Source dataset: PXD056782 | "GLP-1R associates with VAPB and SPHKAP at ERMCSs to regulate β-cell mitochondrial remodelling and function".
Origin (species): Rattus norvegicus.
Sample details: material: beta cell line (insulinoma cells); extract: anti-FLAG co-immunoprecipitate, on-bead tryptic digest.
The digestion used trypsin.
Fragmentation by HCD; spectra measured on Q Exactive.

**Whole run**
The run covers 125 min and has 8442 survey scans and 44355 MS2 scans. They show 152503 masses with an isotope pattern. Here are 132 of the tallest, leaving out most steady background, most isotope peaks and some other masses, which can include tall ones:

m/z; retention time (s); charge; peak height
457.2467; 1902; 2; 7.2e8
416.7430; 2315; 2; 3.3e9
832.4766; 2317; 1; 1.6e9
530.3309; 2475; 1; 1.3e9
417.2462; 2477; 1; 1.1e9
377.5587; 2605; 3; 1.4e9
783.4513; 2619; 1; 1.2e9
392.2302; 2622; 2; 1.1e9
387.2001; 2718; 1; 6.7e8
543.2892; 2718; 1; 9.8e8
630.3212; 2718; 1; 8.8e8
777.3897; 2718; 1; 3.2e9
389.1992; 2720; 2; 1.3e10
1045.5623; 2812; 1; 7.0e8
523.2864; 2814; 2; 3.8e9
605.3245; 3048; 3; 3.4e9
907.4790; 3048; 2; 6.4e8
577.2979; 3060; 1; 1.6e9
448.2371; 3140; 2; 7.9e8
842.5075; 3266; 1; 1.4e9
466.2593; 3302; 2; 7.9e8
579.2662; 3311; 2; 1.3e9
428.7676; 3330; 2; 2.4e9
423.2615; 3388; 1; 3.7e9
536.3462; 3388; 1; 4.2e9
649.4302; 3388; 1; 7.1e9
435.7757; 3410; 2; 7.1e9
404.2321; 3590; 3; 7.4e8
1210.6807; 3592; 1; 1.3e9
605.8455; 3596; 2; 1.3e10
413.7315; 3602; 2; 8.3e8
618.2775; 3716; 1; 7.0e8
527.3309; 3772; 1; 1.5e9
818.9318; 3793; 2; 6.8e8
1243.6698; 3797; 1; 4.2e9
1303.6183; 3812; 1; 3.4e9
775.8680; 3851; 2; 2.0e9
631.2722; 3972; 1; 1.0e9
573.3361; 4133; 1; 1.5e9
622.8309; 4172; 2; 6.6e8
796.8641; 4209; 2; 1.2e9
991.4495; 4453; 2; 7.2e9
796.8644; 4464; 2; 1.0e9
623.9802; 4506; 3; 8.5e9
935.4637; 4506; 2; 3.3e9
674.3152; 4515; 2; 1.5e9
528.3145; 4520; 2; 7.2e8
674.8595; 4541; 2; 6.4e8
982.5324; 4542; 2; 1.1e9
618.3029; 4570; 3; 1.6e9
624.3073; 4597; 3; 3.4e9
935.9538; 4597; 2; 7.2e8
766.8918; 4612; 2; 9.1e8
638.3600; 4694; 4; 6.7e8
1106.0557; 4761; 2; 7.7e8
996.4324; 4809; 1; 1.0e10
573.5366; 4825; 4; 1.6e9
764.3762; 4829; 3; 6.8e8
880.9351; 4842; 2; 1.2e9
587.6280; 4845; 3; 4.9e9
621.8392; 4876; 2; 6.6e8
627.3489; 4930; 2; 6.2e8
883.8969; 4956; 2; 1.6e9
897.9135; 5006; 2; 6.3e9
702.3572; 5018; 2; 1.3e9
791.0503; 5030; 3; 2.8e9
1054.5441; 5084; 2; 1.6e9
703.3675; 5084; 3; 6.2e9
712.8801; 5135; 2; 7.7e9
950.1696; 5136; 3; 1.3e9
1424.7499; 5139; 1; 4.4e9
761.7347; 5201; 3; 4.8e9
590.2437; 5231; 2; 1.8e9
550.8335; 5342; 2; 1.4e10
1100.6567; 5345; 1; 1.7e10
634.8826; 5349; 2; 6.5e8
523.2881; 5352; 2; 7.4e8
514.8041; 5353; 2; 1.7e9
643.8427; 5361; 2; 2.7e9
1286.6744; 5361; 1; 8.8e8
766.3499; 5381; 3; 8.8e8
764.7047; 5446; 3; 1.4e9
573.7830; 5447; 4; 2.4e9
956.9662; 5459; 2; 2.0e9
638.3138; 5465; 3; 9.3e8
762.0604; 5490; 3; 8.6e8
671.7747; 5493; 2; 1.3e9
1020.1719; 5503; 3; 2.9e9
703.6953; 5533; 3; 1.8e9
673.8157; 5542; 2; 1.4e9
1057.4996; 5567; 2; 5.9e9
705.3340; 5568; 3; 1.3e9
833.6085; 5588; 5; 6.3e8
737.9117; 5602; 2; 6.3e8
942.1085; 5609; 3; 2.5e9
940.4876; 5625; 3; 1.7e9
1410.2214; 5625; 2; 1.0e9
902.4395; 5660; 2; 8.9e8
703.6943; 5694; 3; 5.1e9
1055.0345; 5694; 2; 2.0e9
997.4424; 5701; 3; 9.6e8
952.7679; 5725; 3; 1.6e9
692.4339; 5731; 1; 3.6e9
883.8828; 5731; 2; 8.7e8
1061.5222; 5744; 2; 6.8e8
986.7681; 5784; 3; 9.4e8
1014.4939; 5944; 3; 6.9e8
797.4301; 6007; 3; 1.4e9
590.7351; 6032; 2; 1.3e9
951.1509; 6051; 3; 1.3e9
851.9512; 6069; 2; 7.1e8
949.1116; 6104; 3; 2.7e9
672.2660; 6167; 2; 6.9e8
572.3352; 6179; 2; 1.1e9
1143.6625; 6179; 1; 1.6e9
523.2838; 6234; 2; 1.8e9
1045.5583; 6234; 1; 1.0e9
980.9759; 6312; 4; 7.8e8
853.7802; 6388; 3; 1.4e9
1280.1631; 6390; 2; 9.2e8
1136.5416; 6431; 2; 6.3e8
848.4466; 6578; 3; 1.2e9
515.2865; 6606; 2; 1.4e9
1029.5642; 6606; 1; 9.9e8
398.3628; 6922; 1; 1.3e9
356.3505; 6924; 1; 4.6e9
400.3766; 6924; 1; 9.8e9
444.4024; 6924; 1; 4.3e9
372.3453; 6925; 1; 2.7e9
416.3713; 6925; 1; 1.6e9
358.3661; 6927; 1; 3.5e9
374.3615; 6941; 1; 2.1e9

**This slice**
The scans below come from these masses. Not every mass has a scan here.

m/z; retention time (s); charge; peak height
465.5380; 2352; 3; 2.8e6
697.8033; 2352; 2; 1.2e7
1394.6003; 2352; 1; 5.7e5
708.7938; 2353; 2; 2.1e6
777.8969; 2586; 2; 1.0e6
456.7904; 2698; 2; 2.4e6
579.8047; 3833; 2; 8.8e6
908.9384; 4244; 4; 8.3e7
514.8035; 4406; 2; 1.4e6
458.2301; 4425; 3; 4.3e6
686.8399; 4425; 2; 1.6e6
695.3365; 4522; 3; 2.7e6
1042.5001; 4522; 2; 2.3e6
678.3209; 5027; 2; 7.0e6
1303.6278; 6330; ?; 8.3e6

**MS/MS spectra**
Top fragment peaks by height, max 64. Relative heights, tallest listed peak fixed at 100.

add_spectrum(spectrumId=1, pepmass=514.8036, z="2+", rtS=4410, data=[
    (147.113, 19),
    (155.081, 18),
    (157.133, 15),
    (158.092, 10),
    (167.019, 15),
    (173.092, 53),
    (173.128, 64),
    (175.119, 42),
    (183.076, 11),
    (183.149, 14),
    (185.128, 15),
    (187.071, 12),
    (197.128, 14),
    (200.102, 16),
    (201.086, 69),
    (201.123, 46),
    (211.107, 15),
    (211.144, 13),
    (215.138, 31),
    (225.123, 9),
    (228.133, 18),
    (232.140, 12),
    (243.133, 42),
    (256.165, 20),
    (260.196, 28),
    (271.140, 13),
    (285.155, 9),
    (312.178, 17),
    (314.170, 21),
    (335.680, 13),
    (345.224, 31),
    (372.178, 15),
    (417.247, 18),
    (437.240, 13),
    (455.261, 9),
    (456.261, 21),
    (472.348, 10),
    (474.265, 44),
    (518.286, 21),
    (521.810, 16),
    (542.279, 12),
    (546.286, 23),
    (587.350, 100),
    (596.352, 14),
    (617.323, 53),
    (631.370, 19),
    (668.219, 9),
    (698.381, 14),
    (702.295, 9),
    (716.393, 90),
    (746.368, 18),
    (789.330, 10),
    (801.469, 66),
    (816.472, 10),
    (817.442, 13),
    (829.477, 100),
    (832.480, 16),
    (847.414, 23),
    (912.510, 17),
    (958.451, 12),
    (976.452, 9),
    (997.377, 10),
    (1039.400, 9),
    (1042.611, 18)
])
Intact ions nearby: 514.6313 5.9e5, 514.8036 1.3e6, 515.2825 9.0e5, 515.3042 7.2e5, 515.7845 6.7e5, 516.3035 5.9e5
Ion assignments: y1 = 147.113, y2 = 260.196, y4 = 518.286, y5 = 631.370, y7 = 801.469, b2 = 228.133, b3 = 285.155, y8-NH3 = 912.510, y8-H2O^2 = 456.261, b2-NH3 = 211.107
First choice: VQGILEELK (0.90)

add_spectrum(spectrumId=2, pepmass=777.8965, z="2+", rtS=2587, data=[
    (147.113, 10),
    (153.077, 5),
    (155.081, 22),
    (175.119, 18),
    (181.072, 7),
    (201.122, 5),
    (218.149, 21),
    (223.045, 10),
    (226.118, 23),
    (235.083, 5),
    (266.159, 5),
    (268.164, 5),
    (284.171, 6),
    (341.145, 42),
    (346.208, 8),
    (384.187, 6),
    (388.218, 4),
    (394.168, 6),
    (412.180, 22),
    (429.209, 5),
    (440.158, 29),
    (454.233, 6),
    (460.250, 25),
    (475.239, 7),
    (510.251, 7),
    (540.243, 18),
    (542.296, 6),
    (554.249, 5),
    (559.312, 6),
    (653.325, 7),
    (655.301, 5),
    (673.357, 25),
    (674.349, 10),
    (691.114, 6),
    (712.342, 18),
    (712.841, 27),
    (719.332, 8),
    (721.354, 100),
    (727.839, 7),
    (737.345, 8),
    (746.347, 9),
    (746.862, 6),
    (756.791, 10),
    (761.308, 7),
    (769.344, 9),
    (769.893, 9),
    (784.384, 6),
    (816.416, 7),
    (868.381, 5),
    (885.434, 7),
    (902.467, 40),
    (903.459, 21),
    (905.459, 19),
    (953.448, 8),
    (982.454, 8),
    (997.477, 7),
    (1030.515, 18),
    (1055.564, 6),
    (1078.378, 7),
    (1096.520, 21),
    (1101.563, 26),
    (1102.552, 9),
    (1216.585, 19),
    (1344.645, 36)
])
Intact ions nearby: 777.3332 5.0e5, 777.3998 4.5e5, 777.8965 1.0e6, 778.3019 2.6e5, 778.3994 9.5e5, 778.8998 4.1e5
Ion assignments: y1 = 147.113, y2 = 218.149, y3 = 346.208, y4 = 460.250, y5 = 559.312, y6 = 673.357, y8 = 902.467, y9 = 1030.515, y10 = 1101.563, y11 = 1216.585, y13 = 1344.645, y14^2 = 721.354, b3 = 268.164, b5 = 454.233, b7 = 653.325, y2-NH3 = 201.122, y5-NH3 = 542.296, y7-NH3 = 784.384, y8-NH3 = 885.434, y14-H2O^2 = 712.342, y14-NH3^2 = 712.841, b8-NH3 = 737.345, internal PG = 155.081, internal PGA = 226.118, internal PGAD = 341.145, internal PGADA = 412.180, internal AQTQ = 429.209, internal PGADAQ = 540.243
First choice: IPGADAQTQNVNQAK (0.99)

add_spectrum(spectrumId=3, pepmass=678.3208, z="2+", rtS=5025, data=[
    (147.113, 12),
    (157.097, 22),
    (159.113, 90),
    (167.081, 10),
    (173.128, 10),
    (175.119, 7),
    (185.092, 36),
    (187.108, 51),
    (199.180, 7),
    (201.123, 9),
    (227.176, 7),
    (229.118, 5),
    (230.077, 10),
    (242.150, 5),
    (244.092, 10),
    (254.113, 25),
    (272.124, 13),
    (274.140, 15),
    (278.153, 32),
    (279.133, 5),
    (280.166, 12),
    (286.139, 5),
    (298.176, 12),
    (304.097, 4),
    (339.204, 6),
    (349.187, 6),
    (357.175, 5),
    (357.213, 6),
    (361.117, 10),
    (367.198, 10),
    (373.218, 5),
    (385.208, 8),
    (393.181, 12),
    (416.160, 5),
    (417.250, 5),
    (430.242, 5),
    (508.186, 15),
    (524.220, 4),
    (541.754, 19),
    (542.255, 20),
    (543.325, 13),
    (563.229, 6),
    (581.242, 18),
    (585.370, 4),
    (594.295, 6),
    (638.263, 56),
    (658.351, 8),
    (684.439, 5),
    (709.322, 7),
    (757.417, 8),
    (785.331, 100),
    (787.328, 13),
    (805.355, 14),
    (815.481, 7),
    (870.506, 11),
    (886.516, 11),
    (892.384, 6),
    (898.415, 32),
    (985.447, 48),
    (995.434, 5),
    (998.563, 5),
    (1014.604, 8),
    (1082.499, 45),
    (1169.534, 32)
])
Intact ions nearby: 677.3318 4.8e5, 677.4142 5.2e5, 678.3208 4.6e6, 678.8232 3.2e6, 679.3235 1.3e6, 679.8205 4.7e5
Ion assignments: y1 = 147.113, y2 = 278.153, y3 = 393.181, y4 = 524.220, y5 = 581.242, y6 = 638.263, y7 = 785.331, y8 = 898.415, y9 = 985.447, y10 = 1082.499, y10^2 = 541.754, y11 = 1169.534, b2 = 187.108, b3 = 274.140, y5-H2O = 563.229, a2 = 159.113, internal SP-CO = 157.097, internal SP-H2O = 167.081, internal SI-CO = 173.128, internal SP = 185.092, internal SI = 201.123, internal SPS-H2O = 254.113, internal SPS = 272.124, internal PSI-H2O = 280.166, internal PSI = 298.176, internal GMD = 304.097, internal GGMD = 361.117, internal SPSI = 385.208
First choice: SVSPSIFGGMDMK (0.99)
Likely also present: DNIQAMVIVPTR, 2+, precursor 678.87. Ions: y1 = 175.119, b2 = 230.077, y3 = 373.218, b5 = 542.255, y5 = 585.370, y6 = 684.439, y7 = 815.481, y8 = 886.516

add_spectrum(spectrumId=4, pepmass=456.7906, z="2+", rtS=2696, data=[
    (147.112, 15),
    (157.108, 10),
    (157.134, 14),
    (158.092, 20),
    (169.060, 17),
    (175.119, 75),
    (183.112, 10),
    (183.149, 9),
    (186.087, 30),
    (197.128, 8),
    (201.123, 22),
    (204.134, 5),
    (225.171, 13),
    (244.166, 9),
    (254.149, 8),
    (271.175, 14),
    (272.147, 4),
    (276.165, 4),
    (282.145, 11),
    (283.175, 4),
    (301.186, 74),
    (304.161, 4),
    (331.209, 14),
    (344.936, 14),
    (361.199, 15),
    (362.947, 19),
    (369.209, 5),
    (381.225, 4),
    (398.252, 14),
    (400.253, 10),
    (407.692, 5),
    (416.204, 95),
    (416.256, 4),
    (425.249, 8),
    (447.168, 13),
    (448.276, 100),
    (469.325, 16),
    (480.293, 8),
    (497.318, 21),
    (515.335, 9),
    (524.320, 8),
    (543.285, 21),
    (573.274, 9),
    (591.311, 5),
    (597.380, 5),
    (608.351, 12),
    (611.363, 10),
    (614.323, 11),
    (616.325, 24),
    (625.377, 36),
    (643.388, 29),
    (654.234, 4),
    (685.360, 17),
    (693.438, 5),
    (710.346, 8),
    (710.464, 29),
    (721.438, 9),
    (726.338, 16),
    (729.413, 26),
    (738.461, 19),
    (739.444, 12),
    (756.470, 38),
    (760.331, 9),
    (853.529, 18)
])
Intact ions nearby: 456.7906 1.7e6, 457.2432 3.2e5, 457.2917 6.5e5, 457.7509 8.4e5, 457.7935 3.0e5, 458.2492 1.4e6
Ion assignments: y1 = 175.119, y3 = 416.256, y5 = 643.388, y6 = 756.470, b3 = 398.252, b4 = 497.318, b5 = 625.377, b6 = 738.461, y1-H2O = 157.108, y1-NH3 = 158.092, y2-NH3 = 271.175, y6-NH3 = 739.444, b3-NH3 = 381.225, b4-NH3 = 480.293, b5-NH3 = 608.351, b6-NH3 = 721.438, a4 = 469.325, a5 = 597.380, a6 = 710.464, parent-NH3^2 = 448.276
First choice: RLQVQLR (0.99)

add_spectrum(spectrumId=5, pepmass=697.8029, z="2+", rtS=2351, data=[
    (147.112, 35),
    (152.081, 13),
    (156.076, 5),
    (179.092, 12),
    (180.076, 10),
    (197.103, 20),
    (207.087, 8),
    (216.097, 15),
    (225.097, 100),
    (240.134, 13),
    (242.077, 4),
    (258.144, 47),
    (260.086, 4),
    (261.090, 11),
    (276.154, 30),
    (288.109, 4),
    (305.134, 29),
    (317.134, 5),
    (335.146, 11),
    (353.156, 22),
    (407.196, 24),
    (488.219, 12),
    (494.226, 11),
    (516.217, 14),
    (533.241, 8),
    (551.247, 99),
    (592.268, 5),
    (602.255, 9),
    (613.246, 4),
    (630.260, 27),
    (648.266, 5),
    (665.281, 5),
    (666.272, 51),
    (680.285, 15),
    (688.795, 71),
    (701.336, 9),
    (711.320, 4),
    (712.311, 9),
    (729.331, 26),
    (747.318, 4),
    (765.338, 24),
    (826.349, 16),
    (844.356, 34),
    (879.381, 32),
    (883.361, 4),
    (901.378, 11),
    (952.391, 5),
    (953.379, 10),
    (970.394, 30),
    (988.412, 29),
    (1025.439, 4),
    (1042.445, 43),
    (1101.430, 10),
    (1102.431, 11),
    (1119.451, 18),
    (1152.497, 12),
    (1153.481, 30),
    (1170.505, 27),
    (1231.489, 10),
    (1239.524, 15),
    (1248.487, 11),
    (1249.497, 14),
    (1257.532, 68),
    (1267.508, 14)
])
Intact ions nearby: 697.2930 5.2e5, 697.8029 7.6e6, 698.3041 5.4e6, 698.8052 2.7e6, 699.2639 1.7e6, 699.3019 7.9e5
Ion assignments: y1 = 147.112, y2 = 276.154, y3 = 407.196, y4 = 494.226, y5 = 551.247, y6 = 666.272, y7 = 765.338, y8 = 879.381, y9 = 1042.445, y10 = 1170.505, y11 = 1257.532, b2 = 225.097, b3 = 353.156, b4 = 516.217, b5 = 630.260, b6 = 729.331, b7 = 844.356, b8 = 901.378, b9 = 988.412, b10 = 1119.451, b11 = 1248.487, y2-H2O = 258.144, y5-H2O = 533.241, y6-H2O = 648.266, y10-H2O = 1152.497, y10-NH3 = 1153.481, y11-H2O = 1239.524, b2-H2O = 207.087, b3-H2O = 335.146, b6-H2O = 711.320, b7-H2O = 826.349, b8-H2O = 883.361, b9-H2O = 970.394, b10-H2O = 1101.430, b10-NH3 = 1102.431, a2 = 197.103, a6 = 701.336, parent-H2O^2 = 688.795, internal SQ = 216.097, internal DGS-H2O = 242.077, internal DGS = 260.086, internal ME = 261.090, b11+i = 1249.497
First choice: HSQYNVDGSMEK (0.99)

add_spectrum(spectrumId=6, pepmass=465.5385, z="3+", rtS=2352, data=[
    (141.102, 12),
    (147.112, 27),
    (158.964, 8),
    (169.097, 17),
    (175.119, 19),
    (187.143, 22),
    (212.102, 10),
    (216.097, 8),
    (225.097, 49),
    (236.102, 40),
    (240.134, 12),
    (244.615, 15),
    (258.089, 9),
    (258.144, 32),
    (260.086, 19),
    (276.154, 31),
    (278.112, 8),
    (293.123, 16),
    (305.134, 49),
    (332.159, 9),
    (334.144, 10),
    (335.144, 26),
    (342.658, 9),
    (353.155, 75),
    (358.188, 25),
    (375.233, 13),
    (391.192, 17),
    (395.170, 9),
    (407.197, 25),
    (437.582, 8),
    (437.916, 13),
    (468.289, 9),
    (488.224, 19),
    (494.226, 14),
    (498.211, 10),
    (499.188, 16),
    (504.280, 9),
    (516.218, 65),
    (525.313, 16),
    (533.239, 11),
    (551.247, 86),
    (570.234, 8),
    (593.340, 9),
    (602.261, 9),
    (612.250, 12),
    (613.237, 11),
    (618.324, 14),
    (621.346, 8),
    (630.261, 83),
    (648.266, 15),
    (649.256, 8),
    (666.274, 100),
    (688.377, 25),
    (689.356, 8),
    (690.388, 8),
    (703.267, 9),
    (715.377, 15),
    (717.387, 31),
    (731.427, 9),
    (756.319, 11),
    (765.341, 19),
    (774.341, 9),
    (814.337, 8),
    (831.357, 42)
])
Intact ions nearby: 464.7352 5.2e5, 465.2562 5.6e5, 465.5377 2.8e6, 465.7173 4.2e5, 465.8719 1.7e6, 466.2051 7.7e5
Same neutral mass as scan 5, at another charge and at about the same time. Recurring here: scan 5's b5, y1, y2, y3, y4, y5, y6 and y7.
Ion assignments: y1 = 147.112, y2 = 276.154, y3 = 407.197, y4 = 494.226, y5 = 551.247, y6 = 666.274, y7 = 765.341, b2 = 225.097, b3 = 353.155, b4 = 516.218, b5 = 630.261, y2-H2O = 258.144, y5-H2O = 533.239, y6-H2O = 648.266, b3-H2O = 335.144, b4-H2O = 498.211, b4-NH3 = 499.188, b5-H2O = 612.250, b5-NH3 = 613.237, a4 = 488.224, internal SQ = 216.097, internal DGS = 260.086, internal YN = 278.112
First choice: HSQYNVDGSMEK (0.99)

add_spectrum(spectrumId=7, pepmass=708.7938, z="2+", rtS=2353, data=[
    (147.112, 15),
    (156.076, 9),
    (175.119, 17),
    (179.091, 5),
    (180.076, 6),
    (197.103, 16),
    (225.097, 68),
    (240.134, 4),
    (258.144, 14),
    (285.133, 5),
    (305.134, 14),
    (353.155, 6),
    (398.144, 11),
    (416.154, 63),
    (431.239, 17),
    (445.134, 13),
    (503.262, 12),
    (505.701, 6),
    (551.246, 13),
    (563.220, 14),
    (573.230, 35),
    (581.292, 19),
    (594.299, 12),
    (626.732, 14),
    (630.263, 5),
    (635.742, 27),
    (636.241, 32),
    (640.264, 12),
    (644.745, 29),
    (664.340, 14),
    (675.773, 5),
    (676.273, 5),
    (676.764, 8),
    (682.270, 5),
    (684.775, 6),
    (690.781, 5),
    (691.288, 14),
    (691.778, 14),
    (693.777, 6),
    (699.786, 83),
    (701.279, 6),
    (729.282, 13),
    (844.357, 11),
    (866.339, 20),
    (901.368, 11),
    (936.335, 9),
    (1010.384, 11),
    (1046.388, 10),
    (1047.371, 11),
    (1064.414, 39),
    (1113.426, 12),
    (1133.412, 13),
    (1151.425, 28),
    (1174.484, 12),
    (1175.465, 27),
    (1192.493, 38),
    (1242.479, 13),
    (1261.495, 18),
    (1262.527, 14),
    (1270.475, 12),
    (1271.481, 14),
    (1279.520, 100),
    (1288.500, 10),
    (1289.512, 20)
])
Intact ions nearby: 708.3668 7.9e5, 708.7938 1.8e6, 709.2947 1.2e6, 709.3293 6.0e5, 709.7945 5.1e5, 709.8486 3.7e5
Against scan 6, this peptide measures about 21.98 Da heavier. Recurring here: scan 6's b2, b3, b5, y1 and y5.
Ion assignments: y1 = 147.112, y5 = 551.246, y8 = 901.368, y10 = 1192.493, y11 = 1279.520, y11^2 = 640.264, b2 = 225.097, b3 = 353.155, b5 = 630.263, b7 = 866.339, b9 = 1010.384, b9^2 = 505.701, b11 = 1270.475, b11^2 = 635.742, y2-H2O = 258.144, y10-H2O = 1174.484, y10-NH3 = 1175.465, y11-H2O = 1261.495, b11-H2O^2 = 626.732, a2 = 197.103, a11 = 1242.479, parent-H2O^2 = 699.786, b11^2+i = 636.241, b11+i = 1271.481
First choice: HSQYNVDGSMEK with a sodium ion in place of a proton (+21.982 Da) (unlocalised) (0.90)

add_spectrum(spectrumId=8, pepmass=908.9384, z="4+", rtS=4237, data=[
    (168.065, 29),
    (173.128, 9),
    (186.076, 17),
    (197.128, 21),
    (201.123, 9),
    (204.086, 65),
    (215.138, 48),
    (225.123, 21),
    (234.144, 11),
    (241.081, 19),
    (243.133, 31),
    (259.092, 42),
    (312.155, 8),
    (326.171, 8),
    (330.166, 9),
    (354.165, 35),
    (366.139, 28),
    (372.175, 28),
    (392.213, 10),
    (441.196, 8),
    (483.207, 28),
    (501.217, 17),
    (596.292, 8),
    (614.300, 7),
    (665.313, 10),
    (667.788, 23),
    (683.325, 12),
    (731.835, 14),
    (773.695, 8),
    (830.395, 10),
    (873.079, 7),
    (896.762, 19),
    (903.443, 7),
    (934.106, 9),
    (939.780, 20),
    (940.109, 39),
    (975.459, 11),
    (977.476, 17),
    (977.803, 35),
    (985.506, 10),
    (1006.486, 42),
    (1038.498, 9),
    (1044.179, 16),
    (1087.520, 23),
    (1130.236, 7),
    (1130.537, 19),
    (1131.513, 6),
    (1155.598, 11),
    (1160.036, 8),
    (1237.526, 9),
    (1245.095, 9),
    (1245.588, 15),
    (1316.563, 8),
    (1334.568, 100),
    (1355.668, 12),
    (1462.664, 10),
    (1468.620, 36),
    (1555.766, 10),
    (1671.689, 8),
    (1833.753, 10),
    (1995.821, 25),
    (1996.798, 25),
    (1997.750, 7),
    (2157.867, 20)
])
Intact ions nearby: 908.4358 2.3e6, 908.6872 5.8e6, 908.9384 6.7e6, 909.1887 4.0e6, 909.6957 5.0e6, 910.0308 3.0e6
Ion assignments: y2 = 234.144, y4 = 392.213, y11 = 1237.526, y12 = 1334.568, y12^2 = 667.788, y13 = 1462.664, y13^2 = 731.835, y19^2 = 1038.498, y21^2 = 1131.513, y22^2 = 1160.036, y22^3 = 773.695, y24^2 = 1245.095, y24^3 = 830.395, y25^3 = 873.079, y26^3 = 896.762, y27^3 = 939.780, y28^3 = 977.476, y29^3 = 1006.486, y30^3 = 1044.179, b2 = 243.133, b3 = 372.175, b4 = 501.217, b5 = 614.300, b15 = 1555.766, y12-H2O = 1316.563, b2-H2O = 225.123, b3-H2O = 354.165, b4-H2O = 483.207, b5-H2O = 596.292, b6-H2O = 683.325, a2 = 215.138, internal LS-CO = 173.128, internal LS = 201.123, internal EE-H2O = 241.081, internal EE = 259.092, internal ELS-H2O = 312.155, internal ELS = 330.166, y27^3+i = 940.109, y28^3+i = 977.803, y24^2+i = 1245.588
First choice: ELEELSLEAQGIGADRDAATVKPTENNEEESASK isolated at M+2 (0.98)

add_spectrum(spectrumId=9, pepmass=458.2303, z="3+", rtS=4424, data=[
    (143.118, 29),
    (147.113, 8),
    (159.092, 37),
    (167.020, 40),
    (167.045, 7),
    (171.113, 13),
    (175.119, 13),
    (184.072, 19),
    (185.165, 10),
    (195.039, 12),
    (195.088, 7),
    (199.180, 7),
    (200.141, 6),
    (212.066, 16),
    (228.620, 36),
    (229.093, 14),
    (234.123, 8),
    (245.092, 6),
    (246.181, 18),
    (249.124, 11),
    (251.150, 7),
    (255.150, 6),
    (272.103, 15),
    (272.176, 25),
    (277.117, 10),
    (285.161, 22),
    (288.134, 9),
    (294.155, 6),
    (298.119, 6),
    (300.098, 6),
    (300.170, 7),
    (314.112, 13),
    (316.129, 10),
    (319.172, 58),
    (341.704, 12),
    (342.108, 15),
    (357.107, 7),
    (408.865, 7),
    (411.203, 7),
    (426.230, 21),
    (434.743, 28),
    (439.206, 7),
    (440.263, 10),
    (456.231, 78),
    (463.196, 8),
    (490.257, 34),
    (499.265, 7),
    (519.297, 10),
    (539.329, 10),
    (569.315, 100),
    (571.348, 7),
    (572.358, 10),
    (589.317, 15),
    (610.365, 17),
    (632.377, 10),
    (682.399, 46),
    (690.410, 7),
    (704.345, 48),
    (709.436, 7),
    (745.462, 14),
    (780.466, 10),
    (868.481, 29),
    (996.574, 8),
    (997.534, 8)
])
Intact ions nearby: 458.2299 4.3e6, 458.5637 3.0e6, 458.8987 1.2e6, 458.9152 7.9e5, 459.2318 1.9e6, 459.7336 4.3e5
Ion assignments: y1 = 175.119, y3 = 319.172, y4 = 456.231, y4^2 = 228.620, y5 = 569.315, y5^2 = 285.161, y6 = 682.399, y6^2 = 341.704, y7 = 868.481, y7^2 = 434.743, y8^2 = 499.265, b2 = 229.093, y4-NH3 = 439.206, y7-NH3^2 = 426.230, y8-H2O^2 = 490.257, b2-NH3 = 212.066, internal HG = 195.088, internal FE-CO = 249.124, internal LH = 251.150, internal WI-CO = 272.176, internal FE = 277.117, internal EW-CO = 288.134, internal EW-H2O = 298.119, internal WI = 300.170, internal EW = 316.129, internal FEW = 463.196, imm W = 159.092
First choice: NNFEWILHGSR (0.99)

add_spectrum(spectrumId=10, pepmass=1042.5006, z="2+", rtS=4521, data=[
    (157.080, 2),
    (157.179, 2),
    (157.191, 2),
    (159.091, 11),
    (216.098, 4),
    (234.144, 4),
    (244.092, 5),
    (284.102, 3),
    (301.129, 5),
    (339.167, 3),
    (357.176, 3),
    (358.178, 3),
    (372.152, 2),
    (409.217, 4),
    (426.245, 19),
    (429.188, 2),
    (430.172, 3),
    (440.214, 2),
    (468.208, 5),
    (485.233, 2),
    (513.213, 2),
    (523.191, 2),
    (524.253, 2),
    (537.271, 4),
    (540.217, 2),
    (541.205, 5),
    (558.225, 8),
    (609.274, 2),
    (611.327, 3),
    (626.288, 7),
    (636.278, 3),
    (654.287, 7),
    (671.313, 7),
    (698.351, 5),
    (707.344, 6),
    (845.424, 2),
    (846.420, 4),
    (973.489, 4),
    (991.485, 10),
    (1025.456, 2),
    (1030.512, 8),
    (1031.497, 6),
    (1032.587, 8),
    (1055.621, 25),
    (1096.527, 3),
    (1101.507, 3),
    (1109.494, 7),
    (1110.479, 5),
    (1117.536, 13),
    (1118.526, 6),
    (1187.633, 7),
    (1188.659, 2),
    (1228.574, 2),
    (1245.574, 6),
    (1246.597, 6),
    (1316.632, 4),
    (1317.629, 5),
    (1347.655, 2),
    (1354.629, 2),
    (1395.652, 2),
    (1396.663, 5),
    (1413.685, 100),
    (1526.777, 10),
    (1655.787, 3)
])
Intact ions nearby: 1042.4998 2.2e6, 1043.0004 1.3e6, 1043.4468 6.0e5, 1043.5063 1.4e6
Ion assignments: y4 = 426.245, y6 = 611.327, y7 = 698.351, y8 = 845.424, y9 = 973.489, y10 = 1030.512, y11 = 1117.536, y12 = 1245.574, y13 = 1316.632, y14 = 1413.685, y14^2 = 707.344, y15 = 1526.777, y16 = 1655.787, b4 = 429.188, b5 = 558.225, b6 = 671.313, y4-NH3 = 409.217, y5-NH3 = 537.271, y12-NH3 = 1228.574, y14-H2O = 1395.652, y14-NH3 = 1396.663, b5-H2O = 540.217, b5-NH3 = 541.205, b6-NH3 = 654.287, internal QS = 216.098, internal NE = 244.092, internal WN = 301.129, internal NEL-H2O = 339.167, internal NEL = 357.176, internal WNE = 430.172, imm W = 159.091, y13+i = 1317.629
First choice: GAWNELPAQSGQFSGQPGPR (0.99)

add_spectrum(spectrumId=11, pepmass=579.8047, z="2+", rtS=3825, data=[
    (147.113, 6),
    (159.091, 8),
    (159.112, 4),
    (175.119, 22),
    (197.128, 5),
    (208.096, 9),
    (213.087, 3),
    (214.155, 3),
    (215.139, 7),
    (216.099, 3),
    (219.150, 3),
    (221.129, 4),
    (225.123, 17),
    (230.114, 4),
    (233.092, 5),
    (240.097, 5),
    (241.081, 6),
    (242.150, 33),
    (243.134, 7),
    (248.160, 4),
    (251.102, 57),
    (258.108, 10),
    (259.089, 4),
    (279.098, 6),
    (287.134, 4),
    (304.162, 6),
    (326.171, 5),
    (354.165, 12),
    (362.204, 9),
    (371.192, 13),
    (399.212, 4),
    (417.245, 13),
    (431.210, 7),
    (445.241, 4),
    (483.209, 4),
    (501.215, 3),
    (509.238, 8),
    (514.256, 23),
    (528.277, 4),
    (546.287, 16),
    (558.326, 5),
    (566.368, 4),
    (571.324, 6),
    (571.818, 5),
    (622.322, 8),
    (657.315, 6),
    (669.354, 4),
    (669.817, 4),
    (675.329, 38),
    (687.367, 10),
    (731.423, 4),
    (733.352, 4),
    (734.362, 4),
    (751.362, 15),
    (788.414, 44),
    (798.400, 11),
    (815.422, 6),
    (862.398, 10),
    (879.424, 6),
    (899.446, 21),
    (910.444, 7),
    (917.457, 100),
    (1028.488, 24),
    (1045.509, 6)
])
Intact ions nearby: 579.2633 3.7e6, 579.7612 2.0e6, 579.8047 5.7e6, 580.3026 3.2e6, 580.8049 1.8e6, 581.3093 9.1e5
Ion assignments: y1 = 175.119, y2 = 304.162, y3 = 417.245, y4 = 546.287, y5 = 675.329, y6 = 788.414, y7 = 917.457, y8 = 1045.509, b2 = 242.150, b3 = 371.192, y2-NH3 = 287.134, y4-H2O = 528.277, y5-H2O = 657.315, y7-H2O = 899.446, y8-NH3 = 1028.488, y8-H2O^2 = 514.256, b2-NH3 = 225.123, b3-NH3 = 354.165, a2 = 214.155, internal EI-CO = 215.139, internal QE-CO = 230.114, internal QE-H2O = 240.097, internal EI = 243.134, internal QE = 258.108, internal EIEE = 501.215
First choice: LQEIEELER (0.99)

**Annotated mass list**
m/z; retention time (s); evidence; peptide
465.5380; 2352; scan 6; HSQYNVDGSMEK
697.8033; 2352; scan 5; HSQYNVDGSMEK
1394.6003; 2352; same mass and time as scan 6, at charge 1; HSQYNVDGSMEK
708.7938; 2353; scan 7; HSQYNVDGSMEK + a sodium ion in place of a proton (+21.982 Da) (site open)
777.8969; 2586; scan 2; IPGADAQTQNVNQAK
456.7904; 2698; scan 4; RLQVQLR
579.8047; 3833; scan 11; LQEIEELER
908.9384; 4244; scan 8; ELEELSLEAQGIGADRDAATVKPTENNEEESASK isolated at M+2
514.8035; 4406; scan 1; VQGILEELK
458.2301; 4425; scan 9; NNFEWILHGSR
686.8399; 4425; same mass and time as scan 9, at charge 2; NNFEWILHGSR
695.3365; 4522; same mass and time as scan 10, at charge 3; GAWNELPAQSGQFSGQPGPR
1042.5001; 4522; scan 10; GAWNELPAQSGQFSGQPGPR
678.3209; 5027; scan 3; SVSPSIFGGMDMK
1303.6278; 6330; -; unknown